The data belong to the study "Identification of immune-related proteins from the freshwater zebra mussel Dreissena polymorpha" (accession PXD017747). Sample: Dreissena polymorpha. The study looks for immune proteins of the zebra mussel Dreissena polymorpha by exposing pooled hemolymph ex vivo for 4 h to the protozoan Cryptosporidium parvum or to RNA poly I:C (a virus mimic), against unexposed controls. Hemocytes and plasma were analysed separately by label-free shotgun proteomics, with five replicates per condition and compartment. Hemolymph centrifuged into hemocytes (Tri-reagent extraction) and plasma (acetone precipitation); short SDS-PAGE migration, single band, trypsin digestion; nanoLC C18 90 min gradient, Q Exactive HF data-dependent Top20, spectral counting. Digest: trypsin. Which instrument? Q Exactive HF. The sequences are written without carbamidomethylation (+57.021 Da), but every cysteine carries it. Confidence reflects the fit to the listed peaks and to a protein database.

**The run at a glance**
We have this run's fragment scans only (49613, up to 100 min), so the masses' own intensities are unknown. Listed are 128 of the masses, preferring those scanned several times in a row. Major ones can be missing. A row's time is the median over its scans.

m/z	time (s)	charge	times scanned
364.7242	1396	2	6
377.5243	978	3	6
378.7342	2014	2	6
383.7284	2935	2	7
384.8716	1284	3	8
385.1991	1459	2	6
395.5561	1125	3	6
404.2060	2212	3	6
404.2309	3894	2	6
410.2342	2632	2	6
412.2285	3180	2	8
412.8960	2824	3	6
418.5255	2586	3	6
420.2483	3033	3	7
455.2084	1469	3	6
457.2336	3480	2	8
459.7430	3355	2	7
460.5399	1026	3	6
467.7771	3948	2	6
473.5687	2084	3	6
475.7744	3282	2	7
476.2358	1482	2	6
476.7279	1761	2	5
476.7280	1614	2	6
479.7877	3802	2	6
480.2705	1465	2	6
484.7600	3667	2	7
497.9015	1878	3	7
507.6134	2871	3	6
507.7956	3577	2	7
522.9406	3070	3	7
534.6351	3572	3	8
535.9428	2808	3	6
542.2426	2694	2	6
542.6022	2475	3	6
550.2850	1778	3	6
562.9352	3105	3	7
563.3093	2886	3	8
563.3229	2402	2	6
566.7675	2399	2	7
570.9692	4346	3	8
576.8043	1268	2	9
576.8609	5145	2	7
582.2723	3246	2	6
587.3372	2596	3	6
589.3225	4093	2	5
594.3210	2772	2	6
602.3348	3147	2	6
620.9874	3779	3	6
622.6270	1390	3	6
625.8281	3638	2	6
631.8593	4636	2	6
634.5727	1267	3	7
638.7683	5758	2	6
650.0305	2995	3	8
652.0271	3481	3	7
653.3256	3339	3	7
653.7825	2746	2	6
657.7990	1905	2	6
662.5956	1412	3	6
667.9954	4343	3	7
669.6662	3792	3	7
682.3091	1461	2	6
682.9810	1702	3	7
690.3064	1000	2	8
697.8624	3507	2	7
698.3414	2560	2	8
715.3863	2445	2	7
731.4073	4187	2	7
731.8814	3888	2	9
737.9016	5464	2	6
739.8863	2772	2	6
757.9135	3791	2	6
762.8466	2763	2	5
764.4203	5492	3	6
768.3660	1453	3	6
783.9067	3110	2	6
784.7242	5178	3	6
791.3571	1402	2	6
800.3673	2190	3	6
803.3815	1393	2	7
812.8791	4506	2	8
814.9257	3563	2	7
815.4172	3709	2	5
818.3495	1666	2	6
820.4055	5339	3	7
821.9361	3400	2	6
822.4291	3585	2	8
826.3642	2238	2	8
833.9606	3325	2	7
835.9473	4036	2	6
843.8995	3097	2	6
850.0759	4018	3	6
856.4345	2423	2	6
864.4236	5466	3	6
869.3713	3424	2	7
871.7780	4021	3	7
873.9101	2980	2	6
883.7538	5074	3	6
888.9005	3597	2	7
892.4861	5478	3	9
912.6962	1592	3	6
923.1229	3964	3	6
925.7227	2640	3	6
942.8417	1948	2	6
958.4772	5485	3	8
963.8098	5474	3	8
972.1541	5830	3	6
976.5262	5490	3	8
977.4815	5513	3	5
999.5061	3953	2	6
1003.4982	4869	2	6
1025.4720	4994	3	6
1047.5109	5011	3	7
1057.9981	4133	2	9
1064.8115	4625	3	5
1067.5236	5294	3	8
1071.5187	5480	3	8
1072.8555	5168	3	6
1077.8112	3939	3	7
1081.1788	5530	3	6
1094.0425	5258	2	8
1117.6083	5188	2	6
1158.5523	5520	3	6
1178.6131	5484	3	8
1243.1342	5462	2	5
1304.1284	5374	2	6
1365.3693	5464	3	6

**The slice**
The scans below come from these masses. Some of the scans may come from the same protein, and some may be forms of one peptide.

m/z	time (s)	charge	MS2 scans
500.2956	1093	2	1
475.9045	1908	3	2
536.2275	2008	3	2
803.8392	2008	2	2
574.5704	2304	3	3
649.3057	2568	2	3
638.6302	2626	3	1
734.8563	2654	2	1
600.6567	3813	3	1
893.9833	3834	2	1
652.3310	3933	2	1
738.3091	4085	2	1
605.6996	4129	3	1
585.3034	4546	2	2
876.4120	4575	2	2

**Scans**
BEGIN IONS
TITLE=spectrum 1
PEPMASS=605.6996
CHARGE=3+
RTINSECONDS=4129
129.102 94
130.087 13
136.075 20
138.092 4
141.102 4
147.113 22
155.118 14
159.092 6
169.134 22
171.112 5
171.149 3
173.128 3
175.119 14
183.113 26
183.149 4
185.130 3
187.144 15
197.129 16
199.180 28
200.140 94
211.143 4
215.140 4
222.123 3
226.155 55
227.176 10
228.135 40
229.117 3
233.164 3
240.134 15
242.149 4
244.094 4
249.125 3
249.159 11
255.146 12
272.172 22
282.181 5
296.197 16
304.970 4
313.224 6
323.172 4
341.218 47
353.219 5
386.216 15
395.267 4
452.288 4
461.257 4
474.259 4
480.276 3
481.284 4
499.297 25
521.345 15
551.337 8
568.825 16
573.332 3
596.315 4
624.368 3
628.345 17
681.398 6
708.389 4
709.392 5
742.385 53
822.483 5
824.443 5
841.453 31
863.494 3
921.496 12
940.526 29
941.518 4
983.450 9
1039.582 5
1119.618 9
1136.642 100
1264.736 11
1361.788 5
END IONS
Fragment matches: 169.134 is int. PV-CO; 175.119 is y1; 183.149 is int. IP-CO; 197.129 is int. PV; 199.180 is int. LL-CO; 200.140 is a2; 211.143 is int. IP; 226.155 is int. PK; 227.176 is int. LL; 228.135 is b2; 244.094 is int. NE; 255.146 is y2-NH3; 272.172 is y2; 296.197 is int. PVV; 313.224 is a3; 341.218 is b3; 386.216 is y3; 395.267 is int. PVVV; 499.297 is y4; 521.345 is int. PKPVV; 568.825 is y10 2+; 628.345 is y5; 681.398 is y12 2+; 742.385 is y6; 841.453 is y7; 940.526 is y8; 1039.582 is y9; 1119.618 is y10-NH3; 1136.642 is y10; 1264.736 is y11; 1361.788 is y12
Top hit: NLLIPKPVVVNELNPR (0.99)
Source protein: Uncharacterized protein (DPMN_003928, A0A9D4MQT7)

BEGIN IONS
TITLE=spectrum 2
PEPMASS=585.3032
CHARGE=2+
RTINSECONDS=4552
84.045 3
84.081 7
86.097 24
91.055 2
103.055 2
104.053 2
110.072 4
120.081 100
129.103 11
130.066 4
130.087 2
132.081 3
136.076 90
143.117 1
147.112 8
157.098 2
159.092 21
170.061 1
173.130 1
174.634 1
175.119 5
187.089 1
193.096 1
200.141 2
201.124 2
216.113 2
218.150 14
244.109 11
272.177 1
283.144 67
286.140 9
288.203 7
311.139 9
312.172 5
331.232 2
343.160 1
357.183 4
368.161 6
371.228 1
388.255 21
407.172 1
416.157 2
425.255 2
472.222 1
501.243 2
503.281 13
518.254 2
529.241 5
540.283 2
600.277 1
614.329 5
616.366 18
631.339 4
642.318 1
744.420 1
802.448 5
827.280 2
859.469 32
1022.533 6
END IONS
Fragment matches: 84.081 is immonium K-NH3; 86.097 is immonium L/I; 120.081 is immonium F; 129.103 is y1-H2O; 130.087 is y1-NH3; 136.076 is immonium Y; 147.112 is y1; 159.092 is immonium W; 200.141 is y2-H2O; 201.124 is y2-NH3; 216.113 is int. GW-CO; 218.150 is y2; 244.109 is int. GW; 283.144 is a2; 286.140 is int. IDG; 311.139 is b2; 331.232 is y3; 368.161 is b3; 371.228 is y4-NH3; 388.255 is y4; 407.172 is int. YGW; 472.222 is int. GWID; 503.281 is y5; 616.366 is y6; 802.448 is y7; 859.469 is y8; 1022.533 is y9
Top hit: FYGWIDGIAK (0.99)
Source protein: Uncharacterized protein (DPMN_121836, A0A9D4GNJ1)

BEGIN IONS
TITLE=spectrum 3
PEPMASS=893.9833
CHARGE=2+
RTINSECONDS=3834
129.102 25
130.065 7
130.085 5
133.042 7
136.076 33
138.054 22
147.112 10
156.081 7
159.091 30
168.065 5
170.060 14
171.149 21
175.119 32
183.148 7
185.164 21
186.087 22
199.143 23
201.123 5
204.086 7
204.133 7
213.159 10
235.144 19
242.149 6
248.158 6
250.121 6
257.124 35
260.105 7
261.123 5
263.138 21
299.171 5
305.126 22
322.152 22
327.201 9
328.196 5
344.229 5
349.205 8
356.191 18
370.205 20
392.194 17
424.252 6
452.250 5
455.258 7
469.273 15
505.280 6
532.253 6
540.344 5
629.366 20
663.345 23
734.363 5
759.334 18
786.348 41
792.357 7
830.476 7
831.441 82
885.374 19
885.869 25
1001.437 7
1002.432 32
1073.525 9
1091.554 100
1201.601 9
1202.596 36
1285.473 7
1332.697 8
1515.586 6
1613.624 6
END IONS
Fragment matches: 129.102 is y1-H2O; 130.085 is y1-NH3; 136.076 is immonium Y; 147.112 is y1; 171.149 is a2; 199.143 is b2; 204.133 is y2; 257.124 is int. AGQ; 299.171 is int. GQL; 327.201 is b4; 356.191 is int. VAGQ; 370.205 is int. QLQ; 392.194 is y4; 455.258 is b5; 505.280 is y5; 663.345 is y7; 831.441 is y9; 1073.525 is y11-H2O; 1091.554 is y11; 1201.601 is y12-H2O; 1202.596 is y12-NH3; 1332.697 is y13
Top hit: VVAGQLQPYPAGTLGMGK (0.99)
Source protein: Uncharacterized protein (DPMN_003928, A0A9D4MQT7)

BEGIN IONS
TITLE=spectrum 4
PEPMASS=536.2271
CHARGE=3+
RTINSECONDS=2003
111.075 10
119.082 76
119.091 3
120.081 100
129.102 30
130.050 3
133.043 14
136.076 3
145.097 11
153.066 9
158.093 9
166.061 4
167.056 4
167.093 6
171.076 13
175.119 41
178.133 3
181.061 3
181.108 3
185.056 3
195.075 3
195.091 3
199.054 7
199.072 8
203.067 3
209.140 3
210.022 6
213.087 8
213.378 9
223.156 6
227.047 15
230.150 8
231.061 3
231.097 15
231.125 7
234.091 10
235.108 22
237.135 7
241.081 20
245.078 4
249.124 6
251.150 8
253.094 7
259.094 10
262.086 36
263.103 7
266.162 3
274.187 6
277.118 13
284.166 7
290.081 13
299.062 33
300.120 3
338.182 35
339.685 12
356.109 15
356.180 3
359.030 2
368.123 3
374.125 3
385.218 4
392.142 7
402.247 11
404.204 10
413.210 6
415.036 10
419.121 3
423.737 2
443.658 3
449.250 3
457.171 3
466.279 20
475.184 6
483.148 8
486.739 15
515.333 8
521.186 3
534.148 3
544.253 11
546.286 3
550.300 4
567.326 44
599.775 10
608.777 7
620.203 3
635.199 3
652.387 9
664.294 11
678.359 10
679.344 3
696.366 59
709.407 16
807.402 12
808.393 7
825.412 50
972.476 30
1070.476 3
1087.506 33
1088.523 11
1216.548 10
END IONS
Fragment matches: 120.081 is immonium F; 133.043 is immonium C(cam); 136.076 is immonium Y; 158.093 is y1-NH3; 175.119 is y1; 213.087 is int. ET-H2O; 230.150 is int. TK; 231.097 is int. ET; 234.091 is a2; 235.108 is int. DF-CO; 241.081 is int. EE-H2O; 245.078 is int. ED; 249.124 is int. FE-CO; 259.094 is int. EE; 262.086 is b2; 263.103 is int. DF; 277.118 is int. FE; 284.166 is y4 2+; 290.081 is int. CE; 338.182 is y2; 339.685 is y5-H2O 2+; 392.142 is int. EDF; 404.204 is y6-H2O 2+; 413.210 is y6 2+; 419.121 is int. CEE; 449.250 is y3-NH3; 466.279 is y3; 486.739 is y7 2+; 521.186 is int. EEDF; 534.148 is int. CEED; 544.253 is y8 2+; 550.300 is y4-NH3; 567.326 is y4; 599.775 is y9-H2O 2+; 608.777 is y9 2+; 635.199 is b5; 664.294 is y10-H2O 2+; 678.359 is y5-H2O; 679.344 is y5-NH3; 696.366 is y5; 807.402 is y6-H2O; 825.412 is y6; 972.476 is y7; 1070.476 is y8-NH3; 1087.506 is y8; 1216.548 is y9
Top hit: TCEEDFEETKYR (0.99)
Source protein: Uncharacterized protein (DPMN_121836, A0A9D4GNJ1)

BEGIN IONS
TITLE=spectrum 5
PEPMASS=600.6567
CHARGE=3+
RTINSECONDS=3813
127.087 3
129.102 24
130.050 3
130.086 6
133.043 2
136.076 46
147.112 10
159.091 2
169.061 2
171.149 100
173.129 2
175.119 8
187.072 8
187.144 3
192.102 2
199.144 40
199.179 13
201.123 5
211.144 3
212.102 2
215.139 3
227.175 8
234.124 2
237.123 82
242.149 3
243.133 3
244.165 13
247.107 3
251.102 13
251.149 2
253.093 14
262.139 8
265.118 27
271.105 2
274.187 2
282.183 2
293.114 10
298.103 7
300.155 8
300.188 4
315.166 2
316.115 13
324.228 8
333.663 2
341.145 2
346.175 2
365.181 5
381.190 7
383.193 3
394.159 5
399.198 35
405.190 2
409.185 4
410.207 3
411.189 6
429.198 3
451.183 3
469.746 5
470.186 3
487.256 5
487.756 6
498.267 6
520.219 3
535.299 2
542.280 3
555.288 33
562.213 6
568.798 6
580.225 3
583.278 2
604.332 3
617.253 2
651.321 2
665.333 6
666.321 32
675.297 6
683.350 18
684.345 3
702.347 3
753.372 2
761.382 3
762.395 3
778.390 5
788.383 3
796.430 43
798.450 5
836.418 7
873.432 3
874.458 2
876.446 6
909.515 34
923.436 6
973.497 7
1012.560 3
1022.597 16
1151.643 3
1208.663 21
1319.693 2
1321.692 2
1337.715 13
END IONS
Fragment matches: 129.102 is y1-H2O; 130.086 is y1-NH3; 136.076 is immonium Y; 147.112 is y1; 169.061 is int. EG-H2O; 171.149 is a2; 173.129 is int. VT-CO; 187.072 is int. EG; 199.144 is b2; 199.179 is int. LL-CO; 201.123 is int. VT; 215.139 is int. EL-CO; 227.175 is int. LL; 237.123 is int. TY-CO; 242.149 is int. LQ; 243.133 is int. EL; 247.107 is int. TY-H2O; 253.093 is int. HD; 262.139 is y2; 265.118 is int. TY; 282.183 is b3-H2O; 293.114 is int. YE; 298.103 is int. EGE-H2O; 300.155 is int. GEL; 300.188 is b3; 316.115 is int. EGE; 333.663 is y6-NH3 2+; 381.190 is y3-H2O; 394.159 is int. TYE; 399.198 is y3; 409.185 is int. GVHD; 429.198 is int. EGEL; 451.183 is int. TYEG; 498.267 is y4; 555.288 is y5; 665.333 is y6-H2O; 666.321 is y6-NH3; 683.350 is y6; 796.430 is y7; 873.432 is b8-H2O; 909.515 is y8; 1022.597 is y9; 1151.643 is y10; 1208.663 is y11; 1319.693 is y12-H2O; 1337.715 is y12
Top hit: VVTYEGELLLQGVHDK (0.99)
Source protein: Costars domain-containing protein (DPMN_127654, A0A9D4GY55)

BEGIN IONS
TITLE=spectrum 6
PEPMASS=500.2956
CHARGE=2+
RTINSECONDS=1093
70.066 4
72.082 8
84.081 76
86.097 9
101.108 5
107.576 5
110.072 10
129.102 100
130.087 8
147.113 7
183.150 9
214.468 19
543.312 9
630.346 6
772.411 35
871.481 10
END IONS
Fragment matches: 70.066 is immonium P; 72.082 is immonium V; 84.081 is immonium K-NH3; 86.097 is immonium L/I; 101.108 is a1; 129.102 is y1-H2O; 130.087 is y1-NH3; 147.113 is y1; 543.312 is y5; 630.346 is y6; 772.411 is y8; 871.481 is y9
Top hit: KVAASGPELK (0.99)
Source protein: 14-3-3 domain-containing protein (DPMN_062437, A0A9D4C8W1)

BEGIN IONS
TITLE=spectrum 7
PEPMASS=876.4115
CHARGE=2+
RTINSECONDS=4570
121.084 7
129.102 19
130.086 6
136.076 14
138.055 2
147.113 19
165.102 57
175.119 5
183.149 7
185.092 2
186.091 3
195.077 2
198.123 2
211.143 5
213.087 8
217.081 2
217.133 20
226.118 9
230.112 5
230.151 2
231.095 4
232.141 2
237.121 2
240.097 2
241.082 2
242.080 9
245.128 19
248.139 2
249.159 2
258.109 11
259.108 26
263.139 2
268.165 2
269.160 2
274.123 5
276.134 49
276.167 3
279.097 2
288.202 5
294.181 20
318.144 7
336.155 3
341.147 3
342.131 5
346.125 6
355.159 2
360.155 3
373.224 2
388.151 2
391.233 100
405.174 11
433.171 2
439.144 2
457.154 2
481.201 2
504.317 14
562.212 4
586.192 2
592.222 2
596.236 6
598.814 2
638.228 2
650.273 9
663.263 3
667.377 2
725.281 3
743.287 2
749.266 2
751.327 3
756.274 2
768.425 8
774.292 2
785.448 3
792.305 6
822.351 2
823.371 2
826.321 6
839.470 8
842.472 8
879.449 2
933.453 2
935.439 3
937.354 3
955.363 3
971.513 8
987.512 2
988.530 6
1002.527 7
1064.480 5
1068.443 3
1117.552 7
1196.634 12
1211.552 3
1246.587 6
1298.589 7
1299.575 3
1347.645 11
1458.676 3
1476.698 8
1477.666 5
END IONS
Fragment matches: none made
Top hit: unassigned

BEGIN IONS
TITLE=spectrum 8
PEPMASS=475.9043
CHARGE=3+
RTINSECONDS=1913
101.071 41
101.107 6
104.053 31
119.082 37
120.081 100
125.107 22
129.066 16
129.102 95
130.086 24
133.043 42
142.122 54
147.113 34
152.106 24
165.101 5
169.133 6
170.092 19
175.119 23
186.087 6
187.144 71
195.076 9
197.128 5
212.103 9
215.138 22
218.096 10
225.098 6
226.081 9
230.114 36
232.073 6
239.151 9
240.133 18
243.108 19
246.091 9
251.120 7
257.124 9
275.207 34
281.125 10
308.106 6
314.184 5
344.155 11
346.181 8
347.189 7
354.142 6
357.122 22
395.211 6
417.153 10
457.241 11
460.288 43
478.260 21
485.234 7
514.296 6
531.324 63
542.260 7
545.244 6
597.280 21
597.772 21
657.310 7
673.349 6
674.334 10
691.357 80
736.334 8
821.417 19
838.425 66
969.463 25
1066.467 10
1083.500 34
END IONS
Fragment matches: 101.071 is immonium Q; 101.107 is immonium K; 104.053 is immonium M; 120.081 is immonium F; 129.066 is int. AG; 129.102 is y1-H2O; 130.086 is y1-NH3; 133.043 is immonium C(cam); 147.113 is y1; 186.087 is int. GQ; 187.144 is a2; 197.128 is b2-H2O; 212.103 is int. TQ-H2O; 215.138 is b2; 218.096 is int. NM-CO; 230.114 is int. TQ; 232.073 is int. CA; 243.108 is int. QN; 246.091 is int. NM; 257.124 is int. AGQ; 275.207 is y2; 308.106 is int. FC; 314.184 is int. GQK; 344.155 is int. TQN; 346.181 is y6 2+; 417.153 is int. CAGQ; 457.241 is b4; 460.288 is y4; 485.234 is y8 2+; 514.296 is y5-NH3; 531.324 is y5; 542.260 is y9 2+; 597.772 is y10-NH3 2+; 674.334 is y6-NH3; 691.357 is y6; 838.425 is y7; 969.463 is y8; 1083.500 is y9
Top hit: LTQNMFCAGQKK (0.99)
Source protein: Uncharacterized protein (DPMN_121836, A0A9D4GNJ1)

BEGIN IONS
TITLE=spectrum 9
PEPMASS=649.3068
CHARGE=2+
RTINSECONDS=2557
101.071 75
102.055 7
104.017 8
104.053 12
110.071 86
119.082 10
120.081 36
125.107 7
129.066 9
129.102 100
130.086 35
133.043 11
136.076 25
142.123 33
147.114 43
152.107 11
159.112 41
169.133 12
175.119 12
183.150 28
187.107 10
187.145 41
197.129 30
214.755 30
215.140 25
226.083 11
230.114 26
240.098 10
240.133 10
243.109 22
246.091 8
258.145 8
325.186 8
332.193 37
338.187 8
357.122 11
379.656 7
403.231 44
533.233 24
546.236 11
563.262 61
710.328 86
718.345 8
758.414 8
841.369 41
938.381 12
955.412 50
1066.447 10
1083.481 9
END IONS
Compared with scan 8, this peptide measures about 128.09 Da lighter. Recurring here: that scan's b2 and y1. Moved by the same mass: scan 8's y4 to 332.193 (y3 here), y5 to 403.231 (y4 here), y6 to 563.262 (y5 here), y7 to 710.328 (y6 here), y8 to 841.369 (y7 here).
Fragment matches: 101.071 is immonium Q; 104.053 is immonium M; 120.081 is immonium F; 129.066 is int. AG; 129.102 is y1-H2O; 130.086 is y1-NH3; 133.043 is immonium C(cam); 147.114 is y1; 187.145 is a2; 197.129 is b2-H2O; 215.140 is b2; 230.114 is int. TQ; 243.109 is int. QN; 246.091 is int. NM; 258.145 is y2-NH3; 325.186 is b3-H2O; 332.193 is y3; 403.231 is y4; 546.236 is y5-NH3; 563.262 is y5; 710.328 is y6; 841.369 is y7; 938.381 is y8-NH3; 955.412 is y8; 1066.447 is y9-NH3; 1083.481 is y9
Top hit: LTQNMFCAGQK (0.99)
Source protein: Uncharacterized protein (DPMN_121836, A0A9D4GNJ1)

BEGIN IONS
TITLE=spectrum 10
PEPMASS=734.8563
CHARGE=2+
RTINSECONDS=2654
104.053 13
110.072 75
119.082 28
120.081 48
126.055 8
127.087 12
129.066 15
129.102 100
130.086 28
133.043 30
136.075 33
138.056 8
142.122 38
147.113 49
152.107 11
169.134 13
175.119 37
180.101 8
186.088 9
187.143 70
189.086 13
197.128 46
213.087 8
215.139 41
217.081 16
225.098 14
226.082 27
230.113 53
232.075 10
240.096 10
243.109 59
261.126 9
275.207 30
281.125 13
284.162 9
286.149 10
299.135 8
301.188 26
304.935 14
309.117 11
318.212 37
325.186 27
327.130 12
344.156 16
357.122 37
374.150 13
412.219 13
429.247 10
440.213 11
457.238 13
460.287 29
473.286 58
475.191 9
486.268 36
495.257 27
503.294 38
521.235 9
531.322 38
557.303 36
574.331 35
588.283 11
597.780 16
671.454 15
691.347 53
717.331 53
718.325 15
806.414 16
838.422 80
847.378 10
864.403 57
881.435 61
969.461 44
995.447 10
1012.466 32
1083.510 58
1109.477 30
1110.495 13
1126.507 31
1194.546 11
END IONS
Against scan 8, this peptide measures about 43.01 Da heavier. Recurring here: that scan's b2, b4 and y1. Shifted by that mass: scan 8's y2 to 318.212, y4 to 503.294, y5 to 574.331, y7 to 881.435, y8 to 1012.466.
Fragment matches: 104.053 is immonium M; 120.081 is immonium F; 129.102 is y1-H2O; 130.086 is y1-NH3; 133.043 is immonium C(cam); 147.113 is y1; 187.143 is a2; 197.128 is b2-H2O; 215.139 is b2; 301.188 is y2-NH3; 318.212 is y2; 325.186 is b3-H2O; 344.156 is int. TQN; 374.150 is int. QNM; 429.247 is y3-NH3; 440.213 is b4-NH3; 457.238 is b4; 486.268 is y4-NH3; 503.294 is y4; 557.303 is y5-NH3; 574.331 is y5; 588.283 is b5; 717.331 is b6-H2O; 718.325 is b6-NH3; 864.403 is y7-NH3; 881.435 is y7; 995.447 is y8-NH3; 1012.466 is y8; 1109.477 is y9-NH3; 1126.507 is y9
Top hit: LTQNMFCAGQK[+43.0058]K (0.85); alternatively none of these (0.15)
Source protein: Uncharacterized protein (DPMN_121836, A0A9D4GNJ1)

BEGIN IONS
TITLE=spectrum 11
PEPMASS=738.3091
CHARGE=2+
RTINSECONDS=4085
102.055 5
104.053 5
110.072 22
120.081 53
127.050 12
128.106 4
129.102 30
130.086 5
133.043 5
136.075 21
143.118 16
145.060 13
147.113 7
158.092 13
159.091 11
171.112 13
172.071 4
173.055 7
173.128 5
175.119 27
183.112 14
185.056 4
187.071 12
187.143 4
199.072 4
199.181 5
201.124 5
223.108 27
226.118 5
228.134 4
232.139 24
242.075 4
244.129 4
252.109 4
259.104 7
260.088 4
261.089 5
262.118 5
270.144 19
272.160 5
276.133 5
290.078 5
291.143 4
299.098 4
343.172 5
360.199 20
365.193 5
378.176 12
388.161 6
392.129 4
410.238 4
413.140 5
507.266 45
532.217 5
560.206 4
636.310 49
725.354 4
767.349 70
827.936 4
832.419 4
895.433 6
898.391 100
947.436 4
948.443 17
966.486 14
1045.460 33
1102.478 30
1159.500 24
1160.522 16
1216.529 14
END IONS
Fragment matches: 102.055 is immonium E; 104.053 is immonium M; 120.081 is immonium F; 145.060 is a2; 158.092 is y1-NH3; 172.071 is int. GGG; 173.055 is b2; 175.119 is y1; 232.139 is y2; 242.075 is b3-H2O; 259.104 is int. SGGG; 260.088 is b3; 261.089 is int. ME; 262.118 is int. GGF; 276.133 is int. FQ; 299.098 is b4-H2O; 343.172 is y3-NH3; 360.199 is y3; 392.129 is int. MME; 413.140 is b6-H2O; 507.266 is y4; 560.206 is b7-H2O; 636.310 is y5; 767.349 is y6; 898.391 is y7; 1045.460 is y8; 1102.478 is y9; 1159.500 is y10; 1216.529 is y11
Top hit: GDSGGGFMMEFQGR (0.99)
Source protein: Uncharacterized protein (DPMN_121836, A0A9D4GNJ1)

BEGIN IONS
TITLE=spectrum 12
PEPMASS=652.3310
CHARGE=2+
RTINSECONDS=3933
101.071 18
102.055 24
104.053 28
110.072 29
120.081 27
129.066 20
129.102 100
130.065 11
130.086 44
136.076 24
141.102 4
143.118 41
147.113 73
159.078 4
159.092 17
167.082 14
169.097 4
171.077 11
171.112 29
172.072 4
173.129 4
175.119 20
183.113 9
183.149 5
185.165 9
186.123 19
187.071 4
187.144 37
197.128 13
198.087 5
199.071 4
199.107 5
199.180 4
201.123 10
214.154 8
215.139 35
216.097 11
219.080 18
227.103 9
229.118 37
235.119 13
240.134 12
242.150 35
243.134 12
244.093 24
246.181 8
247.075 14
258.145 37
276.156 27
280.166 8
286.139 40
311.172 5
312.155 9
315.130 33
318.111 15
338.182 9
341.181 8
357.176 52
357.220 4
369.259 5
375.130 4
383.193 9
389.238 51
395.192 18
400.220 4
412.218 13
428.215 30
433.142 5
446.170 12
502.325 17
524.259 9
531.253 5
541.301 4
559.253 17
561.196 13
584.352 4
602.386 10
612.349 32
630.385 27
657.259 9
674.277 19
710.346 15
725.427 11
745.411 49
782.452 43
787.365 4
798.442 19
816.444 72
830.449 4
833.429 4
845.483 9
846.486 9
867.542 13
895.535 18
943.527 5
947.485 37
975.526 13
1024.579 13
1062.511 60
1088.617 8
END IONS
Fragment matches: 101.071 is a2; 102.055 is immonium E; 104.053 is immonium M; 129.066 is b2; 129.102 is y1-H2O; 130.086 is y1-NH3; 147.113 is y1; 214.154 is a3; 242.150 is b3; 258.145 is y2-H2O; 276.156 is y2; 286.139 is int. GLD; 315.130 is int. ADQ; 318.111 is int. DMA; 357.176 is b4; 389.238 is y3; 428.215 is int. ADQI; 433.142 is int. DMAD; 446.170 is int. MADQ; 502.325 is y4; 559.253 is b6; 630.385 is y5; 674.277 is b7; 745.411 is y6; 798.442 is y7-H2O; 816.444 is y7; 947.485 is y8; 1062.511 is y9
Top hit: AGLDMADQIIEK (0.99)
Source protein: Uncharacterized protein (DPMN_128578, A0A9D4JXJ5)

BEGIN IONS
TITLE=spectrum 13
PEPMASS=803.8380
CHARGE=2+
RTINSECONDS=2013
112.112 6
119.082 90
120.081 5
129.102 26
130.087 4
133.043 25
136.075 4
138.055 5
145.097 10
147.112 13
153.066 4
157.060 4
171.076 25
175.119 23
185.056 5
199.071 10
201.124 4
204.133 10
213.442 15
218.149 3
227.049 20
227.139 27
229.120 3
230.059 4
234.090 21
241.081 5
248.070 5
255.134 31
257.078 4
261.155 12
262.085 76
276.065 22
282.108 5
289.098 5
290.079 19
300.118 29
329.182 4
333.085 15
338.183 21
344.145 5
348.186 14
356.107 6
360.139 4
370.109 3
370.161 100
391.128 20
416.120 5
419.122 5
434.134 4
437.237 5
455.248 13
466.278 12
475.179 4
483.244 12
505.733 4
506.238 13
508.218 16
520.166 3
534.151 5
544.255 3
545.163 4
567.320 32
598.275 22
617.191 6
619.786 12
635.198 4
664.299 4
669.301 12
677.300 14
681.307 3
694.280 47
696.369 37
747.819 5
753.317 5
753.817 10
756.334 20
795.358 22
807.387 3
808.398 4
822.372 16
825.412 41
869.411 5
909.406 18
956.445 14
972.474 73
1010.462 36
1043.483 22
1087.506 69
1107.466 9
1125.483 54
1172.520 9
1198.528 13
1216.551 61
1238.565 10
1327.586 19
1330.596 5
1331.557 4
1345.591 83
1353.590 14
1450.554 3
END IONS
Same neutral mass as scan 4, in a different charge state and at about the same time. Recurring here: that scan's y3, y4, y5, y6, y7, y8, y8 2+ and y9.
Fragment matches: 120.081 is immonium F; 133.043 is immonium C(cam); 136.075 is immonium Y; 175.119 is y1; 234.090 is a2; 262.085 is b2; 338.183 is y2; 360.139 is int. EET; 391.128 is b3; 419.122 is int. CEE; 466.278 is y3; 520.166 is b4; 534.151 is int. CEED; 544.255 is y8 2+; 567.320 is y4; 617.191 is b5-H2O; 635.198 is b5; 664.299 is y10-H2O 2+; 696.369 is y5; 753.317 is y11 2+; 825.412 is y6; 972.474 is y7; 1087.506 is y8; 1198.528 is y9-H2O; 1216.551 is y9; 1327.586 is y10-H2O; 1345.591 is y10
Top hit: TCEEDFEETKYR (0.99)
Source protein: Uncharacterized protein (DPMN_121836, A0A9D4GNJ1)

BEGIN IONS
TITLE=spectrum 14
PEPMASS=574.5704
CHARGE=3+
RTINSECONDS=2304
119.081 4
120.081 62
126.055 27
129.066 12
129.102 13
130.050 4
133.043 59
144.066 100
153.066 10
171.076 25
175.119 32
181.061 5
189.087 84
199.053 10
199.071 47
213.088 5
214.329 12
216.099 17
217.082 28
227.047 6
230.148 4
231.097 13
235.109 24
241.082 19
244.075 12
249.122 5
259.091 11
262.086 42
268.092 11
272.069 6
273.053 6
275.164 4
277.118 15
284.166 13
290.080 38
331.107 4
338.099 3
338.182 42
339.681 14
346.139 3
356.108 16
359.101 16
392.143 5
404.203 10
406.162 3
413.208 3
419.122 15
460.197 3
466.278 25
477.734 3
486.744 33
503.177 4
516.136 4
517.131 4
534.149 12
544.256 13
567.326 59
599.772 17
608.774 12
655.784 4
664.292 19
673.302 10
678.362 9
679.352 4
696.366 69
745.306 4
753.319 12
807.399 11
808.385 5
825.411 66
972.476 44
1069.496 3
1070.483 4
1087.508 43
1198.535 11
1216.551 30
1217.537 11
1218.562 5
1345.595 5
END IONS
Against scan 13, the neutral mass is about 115.03 Da heavier. Recurring here: scan 13's y5, y6, y7, y8, y8 2+, y9, y10 and y11 2+.
Fragment matches: 120.081 is immonium F; 133.043 is immonium C(cam); 175.119 is y1; 189.087 is a2; 199.071 is b2-H2O; 213.088 is int. ET-H2O; 217.082 is b2; 230.148 is int. TK; 231.097 is int. ET; 241.082 is int. EE-H2O; 244.075 is int. TC-H2O; 249.122 is int. FE-CO; 259.091 is int. EE; 262.086 is int. TC; 272.069 is int. CE-H2O; 275.164 is y4-H2O 2+; 277.118 is int. FE; 284.166 is y4 2+; 290.080 is int. CE; 338.182 is y2; 339.681 is y5-H2O 2+; 359.101 is b3-H2O; 392.143 is int. EDF; 404.203 is y6-H2O 2+; 406.162 is int. FEE; 413.208 is y6 2+; 419.122 is int. CEE; 466.278 is y3; 477.734 is y7-H2O 2+; 486.744 is y7 2+; 534.149 is int. CEED; 544.256 is y8 2+; 567.326 is y4; 599.772 is y9-H2O 2+; 608.774 is y9 2+; 664.292 is y10-H2O 2+; 673.302 is y10 2+; 678.362 is y5-H2O; 696.366 is y5; 753.319 is y11 2+; 807.399 is y6-H2O; 808.385 is y6-NH3; 825.411 is y6; 972.476 is y7; 1069.496 is y8-H2O; 1070.483 is y8-NH3; 1087.508 is y8; 1198.535 is y9-H2O; 1216.551 is y9; 1345.595 is y10
Top hit: DTCEEDFEETKYR (0.99)
Source protein: Uncharacterized protein (DPMN_121836, A0A9D4GNJ1)

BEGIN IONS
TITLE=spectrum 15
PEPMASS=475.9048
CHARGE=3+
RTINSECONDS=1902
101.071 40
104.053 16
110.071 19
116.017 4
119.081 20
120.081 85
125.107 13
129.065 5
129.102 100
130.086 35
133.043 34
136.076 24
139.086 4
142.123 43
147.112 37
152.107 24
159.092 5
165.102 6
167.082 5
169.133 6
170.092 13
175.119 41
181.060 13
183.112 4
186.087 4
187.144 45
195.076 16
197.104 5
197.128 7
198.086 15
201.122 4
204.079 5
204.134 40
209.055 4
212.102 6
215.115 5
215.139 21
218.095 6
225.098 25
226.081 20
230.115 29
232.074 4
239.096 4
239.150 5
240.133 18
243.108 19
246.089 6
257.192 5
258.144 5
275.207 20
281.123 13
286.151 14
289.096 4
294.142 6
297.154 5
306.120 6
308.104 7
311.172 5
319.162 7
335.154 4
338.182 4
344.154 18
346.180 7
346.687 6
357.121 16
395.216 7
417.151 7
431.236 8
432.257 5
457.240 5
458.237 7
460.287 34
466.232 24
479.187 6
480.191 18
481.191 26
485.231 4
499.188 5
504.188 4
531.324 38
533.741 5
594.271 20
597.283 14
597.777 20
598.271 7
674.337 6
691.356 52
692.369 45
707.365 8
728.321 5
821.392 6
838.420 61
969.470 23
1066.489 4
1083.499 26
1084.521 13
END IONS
The same precursor as scan 8 and at about the same time. The peaks in common include that scan's y4, y5, y6, y6 2+, y7, y8, y8 2+ and y9.
Fragment matches: 101.071 is immonium Q; 104.053 is immonium M; 120.081 is immonium F; 129.102 is y1-H2O; 130.086 is y1-NH3; 133.043 is immonium C(cam); 147.112 is y1; 187.144 is a2; 197.128 is b2-H2O; 215.139 is b2; 275.207 is y2; 289.096 is int. CAG; 344.154 is int. TQN; 346.180 is y6 2+; 417.151 is int. CAGQ; 457.240 is b4; 460.287 is y4; 485.231 is y8 2+; 531.324 is y5; 533.741 is y9-NH3 2+; 597.777 is y10-NH3 2+; 691.356 is y6; 821.392 is y7-NH3; 838.420 is y7; 969.470 is y8; 1066.489 is y9-NH3; 1083.499 is y9
Top hit: LTQNMFCAGQKK (0.99)
Source protein: Uncharacterized protein (DPMN_121836, A0A9D4GNJ1)

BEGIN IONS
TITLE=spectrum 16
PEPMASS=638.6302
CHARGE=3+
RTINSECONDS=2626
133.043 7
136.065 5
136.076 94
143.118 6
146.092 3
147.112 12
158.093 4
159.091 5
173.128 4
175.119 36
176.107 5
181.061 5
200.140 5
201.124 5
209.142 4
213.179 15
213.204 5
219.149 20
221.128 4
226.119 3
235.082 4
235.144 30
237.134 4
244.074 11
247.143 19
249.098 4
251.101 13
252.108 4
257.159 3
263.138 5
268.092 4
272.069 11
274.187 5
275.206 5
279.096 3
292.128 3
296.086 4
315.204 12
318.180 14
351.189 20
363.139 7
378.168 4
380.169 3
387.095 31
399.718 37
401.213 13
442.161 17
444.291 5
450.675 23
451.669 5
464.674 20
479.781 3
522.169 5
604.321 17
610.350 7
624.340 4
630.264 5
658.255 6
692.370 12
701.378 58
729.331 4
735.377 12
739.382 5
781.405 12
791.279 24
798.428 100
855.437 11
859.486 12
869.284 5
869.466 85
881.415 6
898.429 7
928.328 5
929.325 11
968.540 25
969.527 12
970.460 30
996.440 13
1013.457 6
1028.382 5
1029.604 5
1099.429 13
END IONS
Fragment matches: 133.043 is immonium C(cam); 136.076 is immonium Y; 158.093 is y1-NH3; 175.119 is y1; 237.134 is int. HV; 251.101 is int. DY-CO; 252.108 is int. NH; 257.159 is y2-NH3; 272.069 is b2-NH3; 274.187 is y2; 279.096 is int. DY; 292.128 is int. YQ; 351.189 is y6 2+; 380.169 is int. QNH; 387.095 is b3-NH3; 399.718 is y7 2+; 444.291 is y4; 464.674 is b7-H2O 2+; 604.321 is y5; 701.378 is y6; 781.405 is y7-NH3; 791.279 is b6-H2O; 798.428 is y7; 869.466 is y8; 928.328 is b7-H2O; 929.325 is b7-NH3; 968.540 is y9; 1028.382 is b8-NH3; 1099.429 is b9-NH3
Top hit: QCDYQNHVAPPCGLVR (0.99)
Source protein: Chitin-binding type-2 domain-containing protein (DPMN_010176, A0A9D4MZG1)

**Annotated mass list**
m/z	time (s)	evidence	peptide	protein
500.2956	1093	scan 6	KVAASGPELK	14-3-3 domain-containing protein (A0A9D4C8W1)
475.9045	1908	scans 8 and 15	LTQNMFCAGQKK	Uncharacterized protein (A0A9D4GNJ1)
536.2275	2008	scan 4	TCEEDFEETKYR	Uncharacterized protein (A0A9D4GNJ1)
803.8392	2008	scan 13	TCEEDFEETKYR	Uncharacterized protein (A0A9D4GNJ1)
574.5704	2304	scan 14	DTCEEDFEETKYR	Uncharacterized protein (A0A9D4GNJ1)
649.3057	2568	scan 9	LTQNMFCAGQK	Uncharacterized protein (A0A9D4GNJ1)
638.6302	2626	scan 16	QCDYQNHVAPPCGLVR	Chitin-binding type-2 domain-containing protein (A0A9D4MZG1)
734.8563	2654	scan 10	LTQNMFCAGQK[+43.0058]K	Uncharacterized protein (A0A9D4GNJ1)
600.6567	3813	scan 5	VVTYEGELLLQGVHDK	Costars domain-containing protein (A0A9D4GY55)
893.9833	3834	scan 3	VVAGQLQPYPAGTLGMGK	Uncharacterized protein (A0A9D4MQT7)
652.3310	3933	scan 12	AGLDMADQIIEK	Uncharacterized protein (A0A9D4JXJ5)
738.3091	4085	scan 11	GDSGGGFMMEFQGR	Uncharacterized protein (A0A9D4GNJ1)
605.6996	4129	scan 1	NLLIPKPVVVNELNPR	Uncharacterized protein (A0A9D4MQT7)
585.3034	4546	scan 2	FYGWIDGIAK	Uncharacterized protein (A0A9D4GNJ1)
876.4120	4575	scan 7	not assigned	-

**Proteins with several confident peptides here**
- Scans 1 and 3: 2 peptides of Uncharacterized protein (DPMN_003928, A0A9D4MQT7). These scans cover residues 71-86 and 220-237 of its 607 residues.
- Scans 2, 4, 8, 9, 10, 11, 13, 14 and 15: 6 peptides of Uncharacterized protein (DPMN_121836, A0A9D4GNJ1). These scans cover residues 344-368, 377-390 and 420-429 of its 442 residues.